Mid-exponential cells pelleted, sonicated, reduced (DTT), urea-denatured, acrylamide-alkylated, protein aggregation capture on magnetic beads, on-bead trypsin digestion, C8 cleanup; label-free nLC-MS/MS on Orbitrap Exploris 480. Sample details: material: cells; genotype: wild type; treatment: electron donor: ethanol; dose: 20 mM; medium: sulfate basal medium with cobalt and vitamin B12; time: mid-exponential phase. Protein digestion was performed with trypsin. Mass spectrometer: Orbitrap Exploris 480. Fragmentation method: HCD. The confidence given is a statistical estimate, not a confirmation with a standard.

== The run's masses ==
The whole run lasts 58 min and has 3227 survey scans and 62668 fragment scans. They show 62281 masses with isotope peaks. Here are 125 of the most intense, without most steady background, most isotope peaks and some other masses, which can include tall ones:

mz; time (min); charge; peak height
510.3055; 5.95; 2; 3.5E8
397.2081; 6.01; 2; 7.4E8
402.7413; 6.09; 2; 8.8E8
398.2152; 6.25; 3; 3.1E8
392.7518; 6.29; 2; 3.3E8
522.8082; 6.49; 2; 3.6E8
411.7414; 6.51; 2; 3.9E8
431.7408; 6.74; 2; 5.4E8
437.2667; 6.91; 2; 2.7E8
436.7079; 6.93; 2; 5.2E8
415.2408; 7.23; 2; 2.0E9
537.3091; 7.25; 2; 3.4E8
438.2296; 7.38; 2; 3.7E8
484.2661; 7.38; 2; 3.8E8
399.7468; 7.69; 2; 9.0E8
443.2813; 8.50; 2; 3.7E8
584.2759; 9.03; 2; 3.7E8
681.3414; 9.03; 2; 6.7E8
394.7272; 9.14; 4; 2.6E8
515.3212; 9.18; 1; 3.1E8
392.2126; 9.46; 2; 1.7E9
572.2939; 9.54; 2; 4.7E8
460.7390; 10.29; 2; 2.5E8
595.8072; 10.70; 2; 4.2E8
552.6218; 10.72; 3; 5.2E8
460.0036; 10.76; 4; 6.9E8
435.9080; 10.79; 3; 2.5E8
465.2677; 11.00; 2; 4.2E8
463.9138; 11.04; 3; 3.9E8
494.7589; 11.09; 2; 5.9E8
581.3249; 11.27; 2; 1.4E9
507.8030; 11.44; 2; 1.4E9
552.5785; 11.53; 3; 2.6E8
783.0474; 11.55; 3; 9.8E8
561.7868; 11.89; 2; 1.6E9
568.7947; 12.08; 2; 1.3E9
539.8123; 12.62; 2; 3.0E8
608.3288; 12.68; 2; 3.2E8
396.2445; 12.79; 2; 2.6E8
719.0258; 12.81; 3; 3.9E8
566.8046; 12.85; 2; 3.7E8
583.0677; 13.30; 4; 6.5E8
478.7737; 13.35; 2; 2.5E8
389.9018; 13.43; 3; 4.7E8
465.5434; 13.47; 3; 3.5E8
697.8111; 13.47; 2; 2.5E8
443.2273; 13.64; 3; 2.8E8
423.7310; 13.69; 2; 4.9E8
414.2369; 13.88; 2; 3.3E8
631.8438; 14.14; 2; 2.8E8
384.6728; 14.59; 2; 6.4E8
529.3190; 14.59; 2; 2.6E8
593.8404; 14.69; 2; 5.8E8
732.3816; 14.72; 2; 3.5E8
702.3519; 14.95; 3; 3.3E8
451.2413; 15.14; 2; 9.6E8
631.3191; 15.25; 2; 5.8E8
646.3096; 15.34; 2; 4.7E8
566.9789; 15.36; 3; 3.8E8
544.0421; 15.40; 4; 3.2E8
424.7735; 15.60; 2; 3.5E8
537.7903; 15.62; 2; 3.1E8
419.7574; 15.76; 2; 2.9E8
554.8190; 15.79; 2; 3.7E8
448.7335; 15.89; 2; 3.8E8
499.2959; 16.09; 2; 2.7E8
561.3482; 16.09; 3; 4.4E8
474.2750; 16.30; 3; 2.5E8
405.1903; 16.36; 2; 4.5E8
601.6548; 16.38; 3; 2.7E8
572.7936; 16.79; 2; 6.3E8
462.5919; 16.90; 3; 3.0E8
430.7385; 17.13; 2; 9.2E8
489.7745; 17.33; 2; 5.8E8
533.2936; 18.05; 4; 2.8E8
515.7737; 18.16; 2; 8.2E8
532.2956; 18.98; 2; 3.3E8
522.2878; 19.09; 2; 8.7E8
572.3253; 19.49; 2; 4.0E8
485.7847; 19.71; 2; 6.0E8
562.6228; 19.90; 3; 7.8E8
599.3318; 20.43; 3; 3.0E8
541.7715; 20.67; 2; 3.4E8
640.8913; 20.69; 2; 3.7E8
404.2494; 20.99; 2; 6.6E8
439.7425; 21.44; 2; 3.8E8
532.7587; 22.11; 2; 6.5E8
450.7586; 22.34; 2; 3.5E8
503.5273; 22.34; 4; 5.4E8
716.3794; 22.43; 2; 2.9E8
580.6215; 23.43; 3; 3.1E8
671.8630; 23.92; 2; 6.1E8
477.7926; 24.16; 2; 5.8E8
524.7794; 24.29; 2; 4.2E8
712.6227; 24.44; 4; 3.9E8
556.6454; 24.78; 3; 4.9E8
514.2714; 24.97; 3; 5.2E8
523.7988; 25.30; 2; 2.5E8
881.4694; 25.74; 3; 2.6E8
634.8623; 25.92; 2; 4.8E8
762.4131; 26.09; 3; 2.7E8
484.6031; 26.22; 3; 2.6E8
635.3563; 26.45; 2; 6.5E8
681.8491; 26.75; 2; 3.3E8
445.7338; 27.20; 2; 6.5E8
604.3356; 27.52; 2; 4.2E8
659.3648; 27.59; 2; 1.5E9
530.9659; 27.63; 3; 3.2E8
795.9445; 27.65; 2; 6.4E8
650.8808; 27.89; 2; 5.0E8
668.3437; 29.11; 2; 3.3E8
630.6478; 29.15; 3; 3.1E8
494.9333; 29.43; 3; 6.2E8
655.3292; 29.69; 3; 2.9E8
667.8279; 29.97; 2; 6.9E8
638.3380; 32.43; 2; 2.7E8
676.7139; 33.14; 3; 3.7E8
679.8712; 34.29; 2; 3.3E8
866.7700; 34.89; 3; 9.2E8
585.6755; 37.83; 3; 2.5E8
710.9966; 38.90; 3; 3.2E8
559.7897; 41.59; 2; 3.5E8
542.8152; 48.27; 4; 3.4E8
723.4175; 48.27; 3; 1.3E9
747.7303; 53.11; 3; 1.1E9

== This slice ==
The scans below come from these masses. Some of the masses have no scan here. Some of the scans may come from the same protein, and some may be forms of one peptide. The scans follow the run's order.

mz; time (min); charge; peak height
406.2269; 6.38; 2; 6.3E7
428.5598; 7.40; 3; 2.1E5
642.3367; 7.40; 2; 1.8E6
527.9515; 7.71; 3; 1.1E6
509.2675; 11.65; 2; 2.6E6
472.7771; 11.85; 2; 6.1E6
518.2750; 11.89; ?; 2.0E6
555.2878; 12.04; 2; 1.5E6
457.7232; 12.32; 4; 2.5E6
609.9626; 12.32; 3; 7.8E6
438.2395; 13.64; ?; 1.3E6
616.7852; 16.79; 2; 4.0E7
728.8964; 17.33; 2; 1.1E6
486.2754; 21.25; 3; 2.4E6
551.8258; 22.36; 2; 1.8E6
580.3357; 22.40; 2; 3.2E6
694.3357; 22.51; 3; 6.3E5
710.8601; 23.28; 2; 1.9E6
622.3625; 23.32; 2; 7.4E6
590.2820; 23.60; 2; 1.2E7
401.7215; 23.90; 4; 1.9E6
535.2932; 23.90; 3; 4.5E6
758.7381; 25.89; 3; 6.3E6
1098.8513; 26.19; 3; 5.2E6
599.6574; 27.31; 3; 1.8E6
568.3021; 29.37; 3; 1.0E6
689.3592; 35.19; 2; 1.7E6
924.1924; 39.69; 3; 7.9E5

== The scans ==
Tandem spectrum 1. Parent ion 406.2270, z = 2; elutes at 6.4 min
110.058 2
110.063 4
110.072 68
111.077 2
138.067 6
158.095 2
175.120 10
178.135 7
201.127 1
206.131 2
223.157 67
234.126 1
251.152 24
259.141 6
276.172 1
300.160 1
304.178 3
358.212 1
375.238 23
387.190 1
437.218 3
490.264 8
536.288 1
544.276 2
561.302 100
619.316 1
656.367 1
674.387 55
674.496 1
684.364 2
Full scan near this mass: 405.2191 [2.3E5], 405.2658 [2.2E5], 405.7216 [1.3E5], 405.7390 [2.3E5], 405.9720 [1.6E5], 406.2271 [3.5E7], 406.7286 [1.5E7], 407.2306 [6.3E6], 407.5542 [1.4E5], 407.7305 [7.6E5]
Peptide call: HIADVTR
Confidence in the match: 0.99
Identified fragments: y5 561.302, imm H 110.072, a2 223.157, y6 674.387, b2 251.152, y3 375.238, y1 175.120, y4 490.264, y2-NH3 259.141, b4 437.218, b3-H2O 304.178, imm H M+1 111.077, y5-NH3 544.276, y1-NH3 158.095, b5 536.288, y3-NH3 358.212, VT internal 201.127, ADVT internal 387.190

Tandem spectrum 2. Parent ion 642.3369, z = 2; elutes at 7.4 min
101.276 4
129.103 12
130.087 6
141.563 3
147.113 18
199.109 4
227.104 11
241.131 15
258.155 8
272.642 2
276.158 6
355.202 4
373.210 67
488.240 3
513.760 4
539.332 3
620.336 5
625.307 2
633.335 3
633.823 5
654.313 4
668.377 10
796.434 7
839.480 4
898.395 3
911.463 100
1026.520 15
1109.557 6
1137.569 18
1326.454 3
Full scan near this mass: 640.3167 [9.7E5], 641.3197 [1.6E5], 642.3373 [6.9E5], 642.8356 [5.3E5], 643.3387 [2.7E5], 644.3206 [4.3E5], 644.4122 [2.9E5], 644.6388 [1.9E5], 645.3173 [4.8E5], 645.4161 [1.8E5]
Peptide call: TRPLAEQDPEK
Confidence in the match: 0.99
Identified fragments: b8 911.463, y3 373.210, y1 147.113, b10 1137.569, b2-NH3 241.131, y9 1026.520, y1-H2O 129.103, PE internal 227.104, b6 668.377, b2 258.155, b7 796.434, y1-NH3 130.087, y2 276.158, a10 1109.557, precursor-NH3(2+) 633.823, y9(2+) 513.760, PE-CO internal 199.109, y3-H2O 355.202, PLAEQD internal 654.313, b5 539.332, precursor-H2O(2+) 633.335, y4 488.240

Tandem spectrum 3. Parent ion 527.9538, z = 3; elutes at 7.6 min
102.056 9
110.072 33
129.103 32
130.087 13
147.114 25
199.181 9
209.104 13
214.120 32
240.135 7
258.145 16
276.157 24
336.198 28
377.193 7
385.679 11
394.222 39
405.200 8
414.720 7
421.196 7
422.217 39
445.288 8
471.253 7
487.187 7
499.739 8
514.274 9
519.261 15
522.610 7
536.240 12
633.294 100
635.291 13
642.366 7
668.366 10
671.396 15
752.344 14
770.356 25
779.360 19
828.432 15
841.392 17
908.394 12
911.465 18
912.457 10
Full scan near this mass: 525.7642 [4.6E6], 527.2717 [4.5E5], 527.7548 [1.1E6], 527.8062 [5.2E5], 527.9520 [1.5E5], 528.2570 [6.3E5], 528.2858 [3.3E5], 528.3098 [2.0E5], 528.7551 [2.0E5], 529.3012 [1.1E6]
Relative to scan 2, the neutral mass is about 298.18 Da heavier. The peaks in common include that scan's b6 and b8. Moved by the same mass: scan 2's y1 to 445.288 (y4 here), y3 to 671.396 (y6 here).
Peptide call: TRPLAEQDPEKAAR
Confidence in the match: 0.60
Also possible: anything else (confidence 0.40)
Identified fragments: y6(2+) 336.198, b8 911.465, y6 671.396, b6 668.366, imm E 102.056, y4 445.288

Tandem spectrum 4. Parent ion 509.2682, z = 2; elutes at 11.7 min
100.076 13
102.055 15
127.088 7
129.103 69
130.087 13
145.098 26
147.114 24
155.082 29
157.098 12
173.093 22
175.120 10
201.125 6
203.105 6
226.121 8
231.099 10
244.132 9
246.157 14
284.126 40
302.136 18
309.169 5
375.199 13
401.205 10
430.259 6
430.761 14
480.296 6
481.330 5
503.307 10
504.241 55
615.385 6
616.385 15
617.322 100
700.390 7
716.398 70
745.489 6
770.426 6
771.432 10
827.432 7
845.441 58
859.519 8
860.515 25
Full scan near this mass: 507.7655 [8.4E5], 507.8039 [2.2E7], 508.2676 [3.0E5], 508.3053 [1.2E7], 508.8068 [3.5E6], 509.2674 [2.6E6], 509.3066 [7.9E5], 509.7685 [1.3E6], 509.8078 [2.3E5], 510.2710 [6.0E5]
Peptide call: ATEVIEEAR
Confidence in the match: 0.99
Identified fragments: y5 617.322, y6 716.398, y7 845.441, y4 504.241, b3-H2O 284.126, b2-H2O 155.082, a2 145.098, b2 173.093, b3 302.136, imm E 102.055, y2 246.157, y3 375.199, b4 401.205, y1 175.120, TE internal 231.099, y7-H2O 827.432, TE-CO internal 203.105, y5(2+) 309.169

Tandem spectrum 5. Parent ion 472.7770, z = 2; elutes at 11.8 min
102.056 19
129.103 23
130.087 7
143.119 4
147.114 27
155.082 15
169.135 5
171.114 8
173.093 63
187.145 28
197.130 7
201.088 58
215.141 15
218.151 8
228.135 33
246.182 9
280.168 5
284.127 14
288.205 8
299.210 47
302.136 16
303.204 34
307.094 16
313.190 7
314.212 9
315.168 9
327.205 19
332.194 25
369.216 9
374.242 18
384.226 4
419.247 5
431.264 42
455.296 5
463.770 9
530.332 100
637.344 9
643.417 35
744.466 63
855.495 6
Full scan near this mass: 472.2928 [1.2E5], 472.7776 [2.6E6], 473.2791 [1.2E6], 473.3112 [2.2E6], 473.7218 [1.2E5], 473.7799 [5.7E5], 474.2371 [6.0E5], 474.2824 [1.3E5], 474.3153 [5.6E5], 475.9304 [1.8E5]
Peptide call: AETIVVNAK
Confidence in the match: 0.99
Identified fragments: y5 530.332, y7 744.466, a2 173.093, b2 201.088, y4 431.264, y6 643.417, TI-CO internal 187.145, y1 147.114, y3 332.194, y1-H2O 129.103, imm E 102.056, b3 302.136, TI internal 215.141, b3-H2O 284.127, precursor-H2O(2+) 463.770, y3-NH3 315.168, y2 218.151, VVN internal 313.190, y1-NH3 130.087, TI-H2O internal 197.130, y8-H2O 855.495, VVNA internal 384.226

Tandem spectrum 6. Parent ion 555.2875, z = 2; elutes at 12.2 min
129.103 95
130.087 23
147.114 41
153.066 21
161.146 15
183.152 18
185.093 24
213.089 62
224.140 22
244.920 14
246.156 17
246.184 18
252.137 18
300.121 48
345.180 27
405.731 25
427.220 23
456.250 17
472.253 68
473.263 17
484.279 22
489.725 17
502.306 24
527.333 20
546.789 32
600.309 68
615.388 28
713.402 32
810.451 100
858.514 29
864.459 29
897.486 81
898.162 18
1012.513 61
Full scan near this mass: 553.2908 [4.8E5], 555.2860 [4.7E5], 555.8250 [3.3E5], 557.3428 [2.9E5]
Peptide call: PDSPIQPEAR
Confidence in the match: 0.99
Identified fragments: y7 810.451, y8 897.486, y4 472.253, y5 600.309, b2 213.089, y9 1012.513, b3 300.121, y6 713.402, y7(2+) 405.731, a2 185.093, y2 246.156

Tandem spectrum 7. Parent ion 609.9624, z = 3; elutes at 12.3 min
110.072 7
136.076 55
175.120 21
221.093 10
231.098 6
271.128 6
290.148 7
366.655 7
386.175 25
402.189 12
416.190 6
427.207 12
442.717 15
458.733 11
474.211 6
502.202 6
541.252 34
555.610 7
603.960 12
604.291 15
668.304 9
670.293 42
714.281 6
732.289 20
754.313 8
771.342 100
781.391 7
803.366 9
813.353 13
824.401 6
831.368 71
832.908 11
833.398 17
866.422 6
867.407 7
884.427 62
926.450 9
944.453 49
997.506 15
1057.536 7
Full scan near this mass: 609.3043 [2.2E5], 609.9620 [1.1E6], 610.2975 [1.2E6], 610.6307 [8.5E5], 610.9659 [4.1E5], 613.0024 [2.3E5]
Peptide call: YGSGHTEVILTENHDR
Confidence in the match: 0.99
Identified fragments: y6 771.342, b8 831.368, y7 884.427, imm Y 136.076, b9 944.453, y5 670.293, y4 541.252, y6(2+) 386.175, y1 175.120, precursor-NH3(3+) 604.291, y8 997.506, y7(2+) 442.717, b8-H2O 813.353, precursor-H2O(3+) 603.960, y3 427.207, y15(2+) 832.908, b2 221.093, b9-H2O 926.450, y6-NH3 754.313, imm H 110.072, y15(3+) 555.610, y7-NH3 867.407, y2 290.148, b7(2+) 366.655, b10 1057.536, TE internal 231.098, b7-H2O 714.281, y7-H2O 866.422, b5 502.202, a5 474.211, y15-NH3(2+) 824.401, y4(2+) 271.128, b8(2+) 416.190

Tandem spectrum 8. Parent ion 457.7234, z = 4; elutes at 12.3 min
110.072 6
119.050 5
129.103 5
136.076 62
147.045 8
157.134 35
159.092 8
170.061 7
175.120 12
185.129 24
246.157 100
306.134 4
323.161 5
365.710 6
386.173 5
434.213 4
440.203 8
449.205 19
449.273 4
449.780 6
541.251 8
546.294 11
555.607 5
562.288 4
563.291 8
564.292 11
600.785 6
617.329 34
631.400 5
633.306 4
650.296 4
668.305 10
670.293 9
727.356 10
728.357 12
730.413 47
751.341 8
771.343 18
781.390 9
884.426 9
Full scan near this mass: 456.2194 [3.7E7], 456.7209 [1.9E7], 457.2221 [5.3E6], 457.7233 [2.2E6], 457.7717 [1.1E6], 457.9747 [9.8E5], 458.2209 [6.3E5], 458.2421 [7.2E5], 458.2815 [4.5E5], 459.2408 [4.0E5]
Same neutral mass as scan 7, at another charge and at about the same time. Recurring here: that scan's y1, y4, y5, y6, y6(2+), y7 and y15(3+).
Peptide call: YGSGHTEVILTENHDR
Confidence in the match: 0.90
Identified fragments: imm Y 136.076, y6 771.343, y1 175.120, y5 670.293, y7 884.426, y4 541.251, imm H 110.072, y15(3+) 555.607, y6(2+) 386.173

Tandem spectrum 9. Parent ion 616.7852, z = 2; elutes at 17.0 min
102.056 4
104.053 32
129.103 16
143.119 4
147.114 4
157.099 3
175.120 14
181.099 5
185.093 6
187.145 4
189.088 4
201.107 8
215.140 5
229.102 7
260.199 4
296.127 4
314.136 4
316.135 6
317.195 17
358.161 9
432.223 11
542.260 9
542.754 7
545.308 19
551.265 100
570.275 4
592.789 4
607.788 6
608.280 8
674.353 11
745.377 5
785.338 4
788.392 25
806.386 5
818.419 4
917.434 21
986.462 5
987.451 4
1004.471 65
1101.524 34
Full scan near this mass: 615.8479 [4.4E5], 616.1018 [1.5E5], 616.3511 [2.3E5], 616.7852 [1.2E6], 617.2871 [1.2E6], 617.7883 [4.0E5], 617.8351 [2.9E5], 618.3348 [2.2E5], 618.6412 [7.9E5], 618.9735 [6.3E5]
Peptide call: MPSENELDAAR
Confidence in the match: 0.99
Identified fragments: y10(2+) 551.265, y9 1004.471, y10 1101.524, imm M 104.053, y7 788.392, y8 917.434, y5 545.308, y3 317.195, y1 175.120, y4 432.223, y6 674.353, y10-H2O(2+) 542.260, ELD internal 358.161, a2 201.107, b2 229.102, y10-NH3(2+) 542.754, b3 316.135, PS internal 185.093, y9-H2O 986.462, PSE-H2O internal 296.127, y9-NH3 987.451, PSE internal 314.136, imm E 102.056, PS-CO internal 157.099

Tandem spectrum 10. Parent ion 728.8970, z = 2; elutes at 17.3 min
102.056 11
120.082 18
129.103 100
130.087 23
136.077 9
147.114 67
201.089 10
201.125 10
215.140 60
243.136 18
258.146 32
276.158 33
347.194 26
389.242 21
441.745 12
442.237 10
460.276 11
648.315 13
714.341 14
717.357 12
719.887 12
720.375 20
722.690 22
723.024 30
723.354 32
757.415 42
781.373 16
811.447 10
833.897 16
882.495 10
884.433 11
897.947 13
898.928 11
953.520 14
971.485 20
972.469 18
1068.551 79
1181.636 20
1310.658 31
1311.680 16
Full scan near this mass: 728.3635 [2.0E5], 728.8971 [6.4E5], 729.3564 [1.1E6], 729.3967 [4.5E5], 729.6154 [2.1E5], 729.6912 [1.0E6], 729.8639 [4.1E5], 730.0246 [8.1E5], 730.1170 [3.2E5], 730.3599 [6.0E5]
Peptide call: REGVLAANAADLEK
Confidence in the match: 0.99
Identified fragments: y1-H2O 129.103, b11 1068.551, y1 147.114, LE-CO internal 215.140, y2 276.158, y2-H2O 258.146, y1-NH3 130.087, y3 389.242, precursor-NH3(2+) 720.375, b12 1181.636, LE internal 243.136, b10 953.520, b9(2+) 441.745, precursor-H2O(2+) 719.887, imm E 102.056, b8 811.447

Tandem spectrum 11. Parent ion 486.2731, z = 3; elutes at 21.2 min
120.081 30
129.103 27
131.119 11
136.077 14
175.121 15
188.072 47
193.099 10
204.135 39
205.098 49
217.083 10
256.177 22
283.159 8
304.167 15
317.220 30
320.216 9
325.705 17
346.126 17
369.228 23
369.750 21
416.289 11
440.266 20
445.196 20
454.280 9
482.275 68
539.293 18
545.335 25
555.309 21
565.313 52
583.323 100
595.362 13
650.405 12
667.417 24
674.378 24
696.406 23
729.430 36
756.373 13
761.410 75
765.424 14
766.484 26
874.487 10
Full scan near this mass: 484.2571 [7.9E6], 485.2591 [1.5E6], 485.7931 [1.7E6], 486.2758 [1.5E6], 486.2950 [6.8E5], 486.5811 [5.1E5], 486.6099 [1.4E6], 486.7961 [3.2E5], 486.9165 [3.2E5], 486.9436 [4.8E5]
Peptide call: RVPETLSEEVIGK
Confidence in the match: 0.99
Identified fragments: b5 583.323, y7 761.410, b4 482.275, b5-H2O 565.313, y2 204.135, b2-NH3(2+) 120.081, y3 317.220, y1-H2O 129.103, y5 545.335, y6 674.378, b6 696.406, b2 256.177, SEEV internal 445.196, SEE internal 346.126, b7-H2O 765.424, y4 416.289, SE internal 217.083, y8 874.487, a4 454.280, b5-H2O(2+) 283.159

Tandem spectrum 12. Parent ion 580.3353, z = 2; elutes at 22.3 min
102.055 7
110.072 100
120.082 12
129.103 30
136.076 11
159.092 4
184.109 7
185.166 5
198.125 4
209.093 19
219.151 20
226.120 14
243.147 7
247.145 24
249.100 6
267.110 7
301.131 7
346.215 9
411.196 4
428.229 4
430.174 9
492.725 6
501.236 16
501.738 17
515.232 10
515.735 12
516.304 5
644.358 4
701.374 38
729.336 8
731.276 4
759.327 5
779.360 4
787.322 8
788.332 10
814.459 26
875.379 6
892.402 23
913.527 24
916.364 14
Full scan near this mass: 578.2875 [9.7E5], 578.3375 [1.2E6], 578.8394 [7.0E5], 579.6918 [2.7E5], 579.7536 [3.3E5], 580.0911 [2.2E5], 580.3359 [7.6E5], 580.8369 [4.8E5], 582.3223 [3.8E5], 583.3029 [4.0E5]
Peptide call: FVVLGQGQVRG
Confidence in the match: 0.90
Identified fragments: y7 701.374, y8 814.459, y9 913.527, b2 247.145, a2 219.151, imm F 120.082, b3 346.215, y6 644.358

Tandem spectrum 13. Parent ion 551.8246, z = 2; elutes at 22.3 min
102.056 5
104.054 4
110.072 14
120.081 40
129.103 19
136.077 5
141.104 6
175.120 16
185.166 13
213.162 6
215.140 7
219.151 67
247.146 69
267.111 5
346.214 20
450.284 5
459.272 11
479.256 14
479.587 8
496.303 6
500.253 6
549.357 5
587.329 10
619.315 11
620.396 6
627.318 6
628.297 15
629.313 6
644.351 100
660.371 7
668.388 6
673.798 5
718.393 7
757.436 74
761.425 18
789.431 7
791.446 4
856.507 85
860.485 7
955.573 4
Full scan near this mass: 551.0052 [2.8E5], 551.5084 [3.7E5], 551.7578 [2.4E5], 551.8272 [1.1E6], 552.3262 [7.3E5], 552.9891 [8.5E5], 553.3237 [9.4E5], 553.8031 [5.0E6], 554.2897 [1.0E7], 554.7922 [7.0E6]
Relative to scan 12, this peptide measures about 57.02 Da lighter. Recurring here: scan 12's b2 and b3. Moved by the same mass: that scan's y6 to 587.329 (y5 here), y7 to 644.351 (y6 here), y8 to 757.436 (y7 here), y9 to 856.507 (y8 here).
Peptide call: FVVLGQGQVR
Confidence in the match: 0.99
Identified fragments: y6 644.351, y8 856.507, y7 757.436, b2 247.146, a2 219.151, imm F 120.081, b3 346.214, y1 175.120, VL-CO internal 185.166, y4 459.272, y5 587.329, y6-NH3 627.318, VL internal 213.162, y9 955.573

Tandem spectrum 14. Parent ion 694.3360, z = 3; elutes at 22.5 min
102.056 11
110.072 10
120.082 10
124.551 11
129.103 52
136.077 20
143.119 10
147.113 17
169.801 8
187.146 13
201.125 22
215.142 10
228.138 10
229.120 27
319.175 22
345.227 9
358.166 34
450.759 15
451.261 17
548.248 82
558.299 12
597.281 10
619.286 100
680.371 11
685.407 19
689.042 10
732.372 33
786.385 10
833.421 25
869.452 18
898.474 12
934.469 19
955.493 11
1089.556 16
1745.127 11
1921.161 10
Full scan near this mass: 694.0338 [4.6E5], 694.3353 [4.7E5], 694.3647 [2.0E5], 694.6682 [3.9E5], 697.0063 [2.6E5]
Peptide call: LDEVTGGSPYGATTIAGGDGSR
Confidence in the match: 0.90
Identified fragments: y7 619.286, y6 548.248, b3 358.166, y8 732.372, b2 229.120, y9 833.421, a2 201.125, y3 319.175, imm Y 136.077, y10 934.469, TI-CO internal 187.146, imm E 102.056, TI internal 215.142

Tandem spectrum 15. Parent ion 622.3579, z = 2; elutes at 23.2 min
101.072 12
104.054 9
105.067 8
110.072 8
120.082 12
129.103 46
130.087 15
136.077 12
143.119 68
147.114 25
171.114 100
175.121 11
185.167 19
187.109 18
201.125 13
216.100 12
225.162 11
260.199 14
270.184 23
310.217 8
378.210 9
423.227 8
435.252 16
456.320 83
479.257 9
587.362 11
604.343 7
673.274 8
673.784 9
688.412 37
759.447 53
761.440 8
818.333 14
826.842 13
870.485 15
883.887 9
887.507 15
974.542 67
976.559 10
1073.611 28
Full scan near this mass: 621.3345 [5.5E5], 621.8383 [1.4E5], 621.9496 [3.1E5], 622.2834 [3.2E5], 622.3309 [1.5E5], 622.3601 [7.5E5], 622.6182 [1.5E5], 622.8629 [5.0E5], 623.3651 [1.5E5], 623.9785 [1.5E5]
Peptide call: AVVSQATMPVLK
Confidence in the match: 0.90
Identified fragments: b2 171.114, y4 456.320, a2 143.119, y9 974.542, y7 759.447, y1-H2O 129.103, y6 688.412, y10 1073.611, y1 147.114, b3 270.184, VS internal 187.109, y8-H2O(2+) 435.252, y8-NH3 870.485, y8 887.507, y1-NH3 130.087, y2 260.199, imm Q 101.072, SQ internal 216.100, y5 587.362, imm M 104.054, y9-NH3(2+) 479.257, PVL internal 310.217

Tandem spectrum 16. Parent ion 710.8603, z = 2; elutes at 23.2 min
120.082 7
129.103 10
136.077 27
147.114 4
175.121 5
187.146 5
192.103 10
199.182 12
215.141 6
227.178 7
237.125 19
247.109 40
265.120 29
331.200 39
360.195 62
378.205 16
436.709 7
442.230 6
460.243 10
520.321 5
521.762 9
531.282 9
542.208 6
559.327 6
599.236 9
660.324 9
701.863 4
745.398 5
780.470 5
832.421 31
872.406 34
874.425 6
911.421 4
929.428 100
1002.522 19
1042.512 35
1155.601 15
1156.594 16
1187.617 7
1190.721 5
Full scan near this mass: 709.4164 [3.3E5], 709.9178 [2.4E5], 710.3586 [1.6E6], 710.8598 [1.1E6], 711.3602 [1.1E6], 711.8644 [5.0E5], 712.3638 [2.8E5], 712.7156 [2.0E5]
Peptide call: YTLLGPDEAEPSK at M+1
Confidence in the match: 0.90
Identified fragments: y9 929.428, b3-H2O 360.195, b2-H2O 247.109, y3 331.200, y10 1042.512, y8 872.406, b2 265.120, imm Y 136.077, a2 237.125, b3 378.205, y11 1155.601, LL-CO internal 199.182, y1-H2O 129.103, y4 460.243, y6 660.324, y5 531.282, y10(2+) 521.762, y8(2+) 436.709, LL internal 227.178, TL internal 215.141, y4-H2O 442.230, TL-CO internal 187.146, y1 147.114, y9-H2O 911.421

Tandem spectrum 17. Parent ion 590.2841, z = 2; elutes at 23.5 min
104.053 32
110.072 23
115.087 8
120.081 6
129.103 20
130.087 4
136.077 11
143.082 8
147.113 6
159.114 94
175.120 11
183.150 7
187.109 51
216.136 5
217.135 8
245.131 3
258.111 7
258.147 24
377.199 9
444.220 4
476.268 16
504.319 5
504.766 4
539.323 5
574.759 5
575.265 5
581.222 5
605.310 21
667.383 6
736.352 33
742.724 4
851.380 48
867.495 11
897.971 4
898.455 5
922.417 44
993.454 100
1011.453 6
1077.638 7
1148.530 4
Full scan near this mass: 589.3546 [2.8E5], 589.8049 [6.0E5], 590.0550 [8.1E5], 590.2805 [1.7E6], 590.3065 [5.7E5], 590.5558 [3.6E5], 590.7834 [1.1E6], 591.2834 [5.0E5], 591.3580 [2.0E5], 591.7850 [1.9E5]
Peptide call: SVAADMEVMAR
Confidence in the match: 0.99
Identified fragments: y9 993.454, a2 159.114, b2 187.109, y7 851.380, y8 922.417, y6 736.352, imm M 104.053, b3 258.147, y5 605.310, y4 476.268, y1 175.120, y3 377.199, AA internal 143.082, AA-CO internal 115.087, AAD internal 258.111
Further peaks fit a co-eluting peptide: MPFSVHDNVDHPISLYAASKK, 4+, precursor 589.80. Ions: y1 147.113, y5 504.319, y6 667.383, y8 867.495, y10 1077.638

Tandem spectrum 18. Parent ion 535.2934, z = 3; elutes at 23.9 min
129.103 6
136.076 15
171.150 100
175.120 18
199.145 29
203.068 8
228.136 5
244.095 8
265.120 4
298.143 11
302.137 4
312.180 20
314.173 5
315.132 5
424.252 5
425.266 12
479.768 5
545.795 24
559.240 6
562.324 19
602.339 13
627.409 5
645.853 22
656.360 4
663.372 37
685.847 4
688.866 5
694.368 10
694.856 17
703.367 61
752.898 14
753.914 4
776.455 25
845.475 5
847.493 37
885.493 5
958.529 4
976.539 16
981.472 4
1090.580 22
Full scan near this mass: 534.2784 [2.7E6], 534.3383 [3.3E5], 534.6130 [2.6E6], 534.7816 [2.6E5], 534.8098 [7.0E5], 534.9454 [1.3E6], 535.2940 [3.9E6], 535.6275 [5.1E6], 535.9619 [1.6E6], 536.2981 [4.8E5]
Peptide call: VVDSLNEALTHIHR
Confidence in the match: 0.99
Identified fragments: a2 171.150, y12(2+) 703.367, y5 663.372, y7 847.493, b2 199.145, y6 776.455, y9(2+) 545.795, y11(2+) 645.853, y9 1090.580, y2 312.180, y4 562.324, y1 175.120, y12-NH3(2+) 694.856, y8 976.539, y13(2+) 752.898, y10(2+) 602.339, y3 425.266, y12-H2O(2+) 694.368, DS internal 203.068, NE internal 244.095, b3 314.173, LN internal 228.136, y7(2+) 424.252, y8-H2O(2+) 479.768, NEA internal 315.132, VDS internal 302.137, y8-H2O 958.529

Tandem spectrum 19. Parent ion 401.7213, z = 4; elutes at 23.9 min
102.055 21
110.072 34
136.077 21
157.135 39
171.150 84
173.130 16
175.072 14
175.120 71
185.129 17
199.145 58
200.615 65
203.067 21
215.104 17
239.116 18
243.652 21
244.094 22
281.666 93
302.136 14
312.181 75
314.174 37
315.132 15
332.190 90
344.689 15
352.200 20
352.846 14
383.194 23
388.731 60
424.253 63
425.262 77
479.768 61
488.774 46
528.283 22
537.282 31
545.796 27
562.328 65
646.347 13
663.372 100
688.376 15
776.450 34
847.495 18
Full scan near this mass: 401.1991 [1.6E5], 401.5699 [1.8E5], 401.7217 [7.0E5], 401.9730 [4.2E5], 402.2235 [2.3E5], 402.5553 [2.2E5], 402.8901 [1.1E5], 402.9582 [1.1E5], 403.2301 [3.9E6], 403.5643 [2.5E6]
The same neutral mass as scan 18, in a different charge state and at about the same time. Shared peaks include scan 18's y2, y3, y4, y5, y6, y7, y7(2+) and y9(2+).
Peptide call: VVDSLNEALTHIHR
Confidence in the match: 0.99
Identified fragments: y5 663.372, y4(2+) 281.666, y5(2+) 332.190, a2 171.150, y3 425.262, y2 312.181, y1 175.120, y4 562.328, y7(2+) 424.253, y8-H2O(2+) 479.768, y6(2+) 388.731, b2 199.145, y8(2+) 488.774, AL-CO internal 157.135, b3 314.174, imm H 110.072, y6 776.450, y9-NH3(2+) 537.282, y9(2+) 545.796, b4-H2O 383.194, NE internal 244.094, imm E 102.055, DS internal 203.067, LTH internal 352.200, TH internal 239.116, y7 847.495, AL internal 185.129, VD internal 215.104, NEA internal 315.132, DS-CO internal 175.072, VDS internal 302.136, y5-NH3 646.347

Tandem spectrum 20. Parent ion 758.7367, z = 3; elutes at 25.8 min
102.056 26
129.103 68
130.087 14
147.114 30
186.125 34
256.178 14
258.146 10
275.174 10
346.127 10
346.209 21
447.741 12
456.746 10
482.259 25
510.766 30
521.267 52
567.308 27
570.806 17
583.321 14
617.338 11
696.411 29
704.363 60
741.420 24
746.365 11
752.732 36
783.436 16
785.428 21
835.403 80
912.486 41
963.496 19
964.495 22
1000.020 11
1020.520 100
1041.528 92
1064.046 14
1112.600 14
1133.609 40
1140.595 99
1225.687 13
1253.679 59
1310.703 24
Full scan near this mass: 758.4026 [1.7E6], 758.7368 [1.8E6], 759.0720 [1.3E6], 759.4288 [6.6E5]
Peptide call: RVPETLSEEVIGKMGATEAQK at M+1
Confidence in the match: 0.99
Identified fragments: y10 1020.520, b10 1140.595, b9 1041.528, y8 835.403, y1-H2O 129.103, y7 704.363, b11 1253.679, b9(2+) 521.267, b8 912.486, y11 1133.609, precursor-NH3(3+) 752.732, GK internal 186.125, y10(2+) 510.766, y1 147.114, b6 696.411, y11(2+) 567.308, imm E 102.056, y9(2+) 482.259, b12 1310.703, b18(2+) 964.495, y3 346.209, b14(2+) 785.428, y9 963.496, b10(2+) 570.806, b7 783.436, y1-NH3 130.087, a10 1112.600, b20(2+) 1064.046, b2 256.178, b5 583.321, a11 1225.687, b8-H2O(2+) 447.741, b19(2+) 1000.020, y2-NH3 258.146, SEE internal 346.127, y2 275.174, b8(2+) 456.746

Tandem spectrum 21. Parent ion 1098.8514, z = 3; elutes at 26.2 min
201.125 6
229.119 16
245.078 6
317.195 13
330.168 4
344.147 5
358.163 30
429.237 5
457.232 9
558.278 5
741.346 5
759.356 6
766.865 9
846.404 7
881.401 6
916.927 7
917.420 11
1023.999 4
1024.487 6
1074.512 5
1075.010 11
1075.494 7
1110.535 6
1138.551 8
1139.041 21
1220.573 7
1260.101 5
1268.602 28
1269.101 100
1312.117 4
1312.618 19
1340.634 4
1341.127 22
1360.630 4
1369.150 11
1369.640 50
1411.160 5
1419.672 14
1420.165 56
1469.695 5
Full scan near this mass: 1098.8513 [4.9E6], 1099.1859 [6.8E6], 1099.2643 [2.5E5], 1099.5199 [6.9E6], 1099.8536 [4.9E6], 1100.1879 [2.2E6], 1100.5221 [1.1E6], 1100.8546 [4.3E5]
Peptide call: LDEVTGGSPYGATTIAGGDGSRMPSENELDAAR
Confidence in the match: 0.90
Identified fragments: b3 358.163, y25(2+) 1268.602, b2 229.119, y29(2+) 1419.672, y3 317.195, y28(2+) 1369.150, y21(2+) M+1 1075.010, y14(2+) 766.865, b4 457.232, y23(2+) 1138.551, y18(2+) 916.927, a2 201.125, b8 759.356, y17(2+) 881.401, y29-NH3(2+) 1411.160, y21(2+) 1074.512, a4 429.237, DEV internal 344.147, b5 558.278, y25-NH3(2+) 1260.101, b8-H2O 741.346, y26(2+) 1312.117, y27(2+) 1340.634, a3 330.168, y20(2+) 1023.999, y28-NH3(2+) 1360.630

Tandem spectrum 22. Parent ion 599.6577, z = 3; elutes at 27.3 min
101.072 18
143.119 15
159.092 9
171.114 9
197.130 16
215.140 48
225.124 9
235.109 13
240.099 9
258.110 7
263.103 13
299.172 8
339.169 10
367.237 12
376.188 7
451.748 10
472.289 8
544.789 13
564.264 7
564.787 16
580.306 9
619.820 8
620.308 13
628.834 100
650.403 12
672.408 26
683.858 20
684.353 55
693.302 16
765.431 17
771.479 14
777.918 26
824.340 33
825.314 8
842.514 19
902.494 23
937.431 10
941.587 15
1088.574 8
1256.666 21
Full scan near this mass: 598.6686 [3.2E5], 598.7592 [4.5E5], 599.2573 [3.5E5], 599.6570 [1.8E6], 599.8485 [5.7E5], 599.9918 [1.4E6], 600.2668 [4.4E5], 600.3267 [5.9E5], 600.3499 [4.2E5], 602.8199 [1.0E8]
Peptide call: EIGLQPAWHDFSIRK
Confidence in the match: 0.99
Identified fragments: y10(2+) 628.834, y11-NH3(2+) 684.353, a2 215.140, y13(2+) 777.918, y7 902.494, y10 1256.666, y11-H2O(2+) 683.858, imm Q 101.072, y6 765.431, IG-CO internal 143.119, FS internal 235.109, y8(2+) 544.789, y5 650.403, y7(2+) 451.748, IG internal 171.114, b2-H2O 225.124, y9(2+) 580.306, imm W 159.092, GLQ internal 299.172, y8 1088.574
Further peaks fit a co-eluting peptide: DFIMENMSGR, 2+, precursor 600.27. Ions: b2 263.103, b3 376.188, y5 564.264, y6 693.302, y7 824.340, y8 937.431

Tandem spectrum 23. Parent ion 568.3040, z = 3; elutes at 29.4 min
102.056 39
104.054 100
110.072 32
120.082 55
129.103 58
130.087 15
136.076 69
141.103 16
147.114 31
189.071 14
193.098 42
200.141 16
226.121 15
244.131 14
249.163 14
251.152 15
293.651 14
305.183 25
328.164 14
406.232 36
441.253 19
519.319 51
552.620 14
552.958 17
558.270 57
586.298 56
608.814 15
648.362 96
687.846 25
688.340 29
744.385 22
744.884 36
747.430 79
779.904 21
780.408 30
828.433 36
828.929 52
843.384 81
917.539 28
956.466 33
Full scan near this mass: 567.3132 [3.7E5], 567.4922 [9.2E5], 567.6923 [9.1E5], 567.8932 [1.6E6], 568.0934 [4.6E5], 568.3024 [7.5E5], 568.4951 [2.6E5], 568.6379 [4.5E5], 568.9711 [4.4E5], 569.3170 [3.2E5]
Peptide call: LHSYGPMGLVELTSAK
Confidence in the match: 0.99
Identified fragments: imm M 104.054, y6 648.362, b8 843.384, y7 747.430, imm Y 136.076, y1-H2O 129.103, b5 558.270, y5 519.319, imm E 102.056, y4 406.232, b9 956.466, imm H 110.072, y1 147.114, y9 917.539, y3 305.183, y2-H2O 200.141, b2 251.152, y1-NH3 130.087, b6(2+) 328.164, MG internal 189.071

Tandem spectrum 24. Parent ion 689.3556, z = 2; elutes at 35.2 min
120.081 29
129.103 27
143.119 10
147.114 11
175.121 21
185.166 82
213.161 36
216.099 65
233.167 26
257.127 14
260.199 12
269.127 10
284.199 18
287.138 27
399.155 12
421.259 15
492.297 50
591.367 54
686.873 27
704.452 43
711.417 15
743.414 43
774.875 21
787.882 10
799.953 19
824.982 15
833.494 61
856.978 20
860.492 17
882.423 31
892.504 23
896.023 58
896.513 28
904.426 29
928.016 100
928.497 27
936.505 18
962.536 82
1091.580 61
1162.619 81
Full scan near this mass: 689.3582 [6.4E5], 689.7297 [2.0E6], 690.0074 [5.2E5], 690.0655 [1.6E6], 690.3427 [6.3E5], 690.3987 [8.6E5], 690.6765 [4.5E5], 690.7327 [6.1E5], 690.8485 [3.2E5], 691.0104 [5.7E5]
Peptide call: TNAEEELVAFVR
Confidence in the match: 0.99
Identified fragments: y8 962.536, LV-CO internal 185.166, y10 1162.619, b2 216.099, y7 833.494, y9 1091.580, y5 591.367, y4 492.297, y6 704.452, LV internal 213.161, imm F 120.081, b3 287.138, y1 175.121, LVA internal 284.199, y3 421.259, b4-NH3 399.155, b3-H2O 269.127

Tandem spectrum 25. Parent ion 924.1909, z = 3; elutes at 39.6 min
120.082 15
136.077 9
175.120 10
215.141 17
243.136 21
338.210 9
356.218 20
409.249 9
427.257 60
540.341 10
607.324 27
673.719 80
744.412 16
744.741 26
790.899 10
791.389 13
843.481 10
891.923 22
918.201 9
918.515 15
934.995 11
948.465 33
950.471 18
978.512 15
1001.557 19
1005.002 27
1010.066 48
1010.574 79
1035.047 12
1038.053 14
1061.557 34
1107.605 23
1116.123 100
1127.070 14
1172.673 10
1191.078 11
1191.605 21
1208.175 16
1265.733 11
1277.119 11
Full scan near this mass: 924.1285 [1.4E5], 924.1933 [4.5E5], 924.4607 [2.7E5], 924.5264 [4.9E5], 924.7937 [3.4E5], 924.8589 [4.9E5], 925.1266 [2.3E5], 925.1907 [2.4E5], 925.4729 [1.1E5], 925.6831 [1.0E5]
Peptide call: EIIALPDPVGAIESMRPRPNGLLVGR
Confidence in the match: 0.90
Identified fragments: y21(2+) 1116.123, y19(2+) M+1 1010.574, b4 427.257, y19(2+) 1010.066, b21(2+) 1107.605, b2 243.136, b3 356.218, y19-NH3(2+) 1001.557, a2 215.141, y23(2+) 1208.175, precursor-NH3(3+) 918.515, b5 540.341, y24(3+) 843.481, y1 175.120, y22(2+) 1172.673, b4-H2O 409.249, b3-H2O 338.210, precursor-H2O(3+) 918.201

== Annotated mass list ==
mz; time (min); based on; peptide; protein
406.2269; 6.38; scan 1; HIADVTR; NAD(P)H dehydrogenase (quinone) (A0A4P6HL79)
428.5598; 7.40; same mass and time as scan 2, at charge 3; TRPLAEQDPEK; Uncharacterized protein (A0A4P6HJN2)
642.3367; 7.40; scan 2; TRPLAEQDPEK; Uncharacterized protein (A0A4P6HJN2)
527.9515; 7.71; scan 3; TRPLAEQDPEKAAR (uncertain); Uncharacterized protein (A0A4P6HJN2), if the peptide is right
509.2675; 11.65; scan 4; ATEVIEEAR; Uncharacterized protein (A0A4P6HJN2)
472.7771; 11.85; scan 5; AETIVVNAK; proA
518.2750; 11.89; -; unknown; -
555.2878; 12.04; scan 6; PDSPIQPEAR; Uncharacterized protein (A0A4P6HJN2)
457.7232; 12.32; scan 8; YGSGHTEVILTENHDR; proA
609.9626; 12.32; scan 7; YGSGHTEVILTENHDR; proA
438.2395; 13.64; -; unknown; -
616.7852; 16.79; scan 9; MPSENELDAAR; NAD(P)H dehydrogenase (quinone) (A0A4P6HL79)
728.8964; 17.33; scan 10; REGVLAANAADLEK; proA
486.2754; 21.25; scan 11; RVPETLSEEVIGK; NAD(P)H dehydrogenase (quinone) (A0A4P6HL79)
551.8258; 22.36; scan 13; FVVLGQGQVR; proA
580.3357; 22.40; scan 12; FVVLGQGQVRG; proA
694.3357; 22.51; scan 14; LDEVTGGSPYGATTIAGGDGSR; NAD(P)H dehydrogenase (quinone) (A0A4P6HL79)
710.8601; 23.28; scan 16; YTLLGPDEAEPSK at M+1; greA
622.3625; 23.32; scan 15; AVVSQATMPVLK; proA
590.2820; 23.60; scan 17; SVAADMEVMAR; proA
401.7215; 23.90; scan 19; VVDSLNEALTHIHR; proA
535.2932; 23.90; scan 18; VVDSLNEALTHIHR; proA
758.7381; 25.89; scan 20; RVPETLSEEVIGKMGATEAQK at M+1; NAD(P)H dehydrogenase (quinone) (A0A4P6HL79)
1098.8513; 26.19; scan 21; LDEVTGGSPYGATTIAGGDGSRMPSENELDAAR; NAD(P)H dehydrogenase (quinone) (A0A4P6HL79)
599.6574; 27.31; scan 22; EIGLQPAWHDFSIRK; Uncharacterized protein (A0A4P6HJN2)
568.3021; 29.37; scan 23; LHSYGPMGLVELTSAK; proA
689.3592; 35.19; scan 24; TNAEEELVAFVR; Uncharacterized protein (A0A4P6HJN2)
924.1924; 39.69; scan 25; EIIALPDPVGAIESMRPRPNGLLVGR; proA

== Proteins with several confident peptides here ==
- Scans 1, 9, 11, 14, 20 and 21: 6 peptides of NAD(P)H dehydrogenase (quinone) (C3Y92_00660, A0A4P6HL79, Solidesulfovibrio carbinolicus). These scans cover residues 37-57, 156-188 and 193-199 of its 203 residues.
- Scans 2, 4, 6, 22 and 24: 5 peptides of Uncharacterized protein (C3Y92_05220, A0A4P6HJN2, Solidesulfovibrio carbinolicus). These scans cover residues 2-11, 177-188, 257-265, 338-348 and 352-366 of its 388 residues. Scan 3 may belong here too.
- Scans 5, 7, 8, 10, 12, 13, 15, 17, 18, 19, 23 and 25: 10 peptides of Gamma-glutamyl phosphate reductase (proA, A0A4P6HM51, Solidesulfovibrio carbinolicus). These scans cover residues 2-12, 44-57, 87-112, 213-224, 243-251, 324-353 and 393-419 of its 419 residues.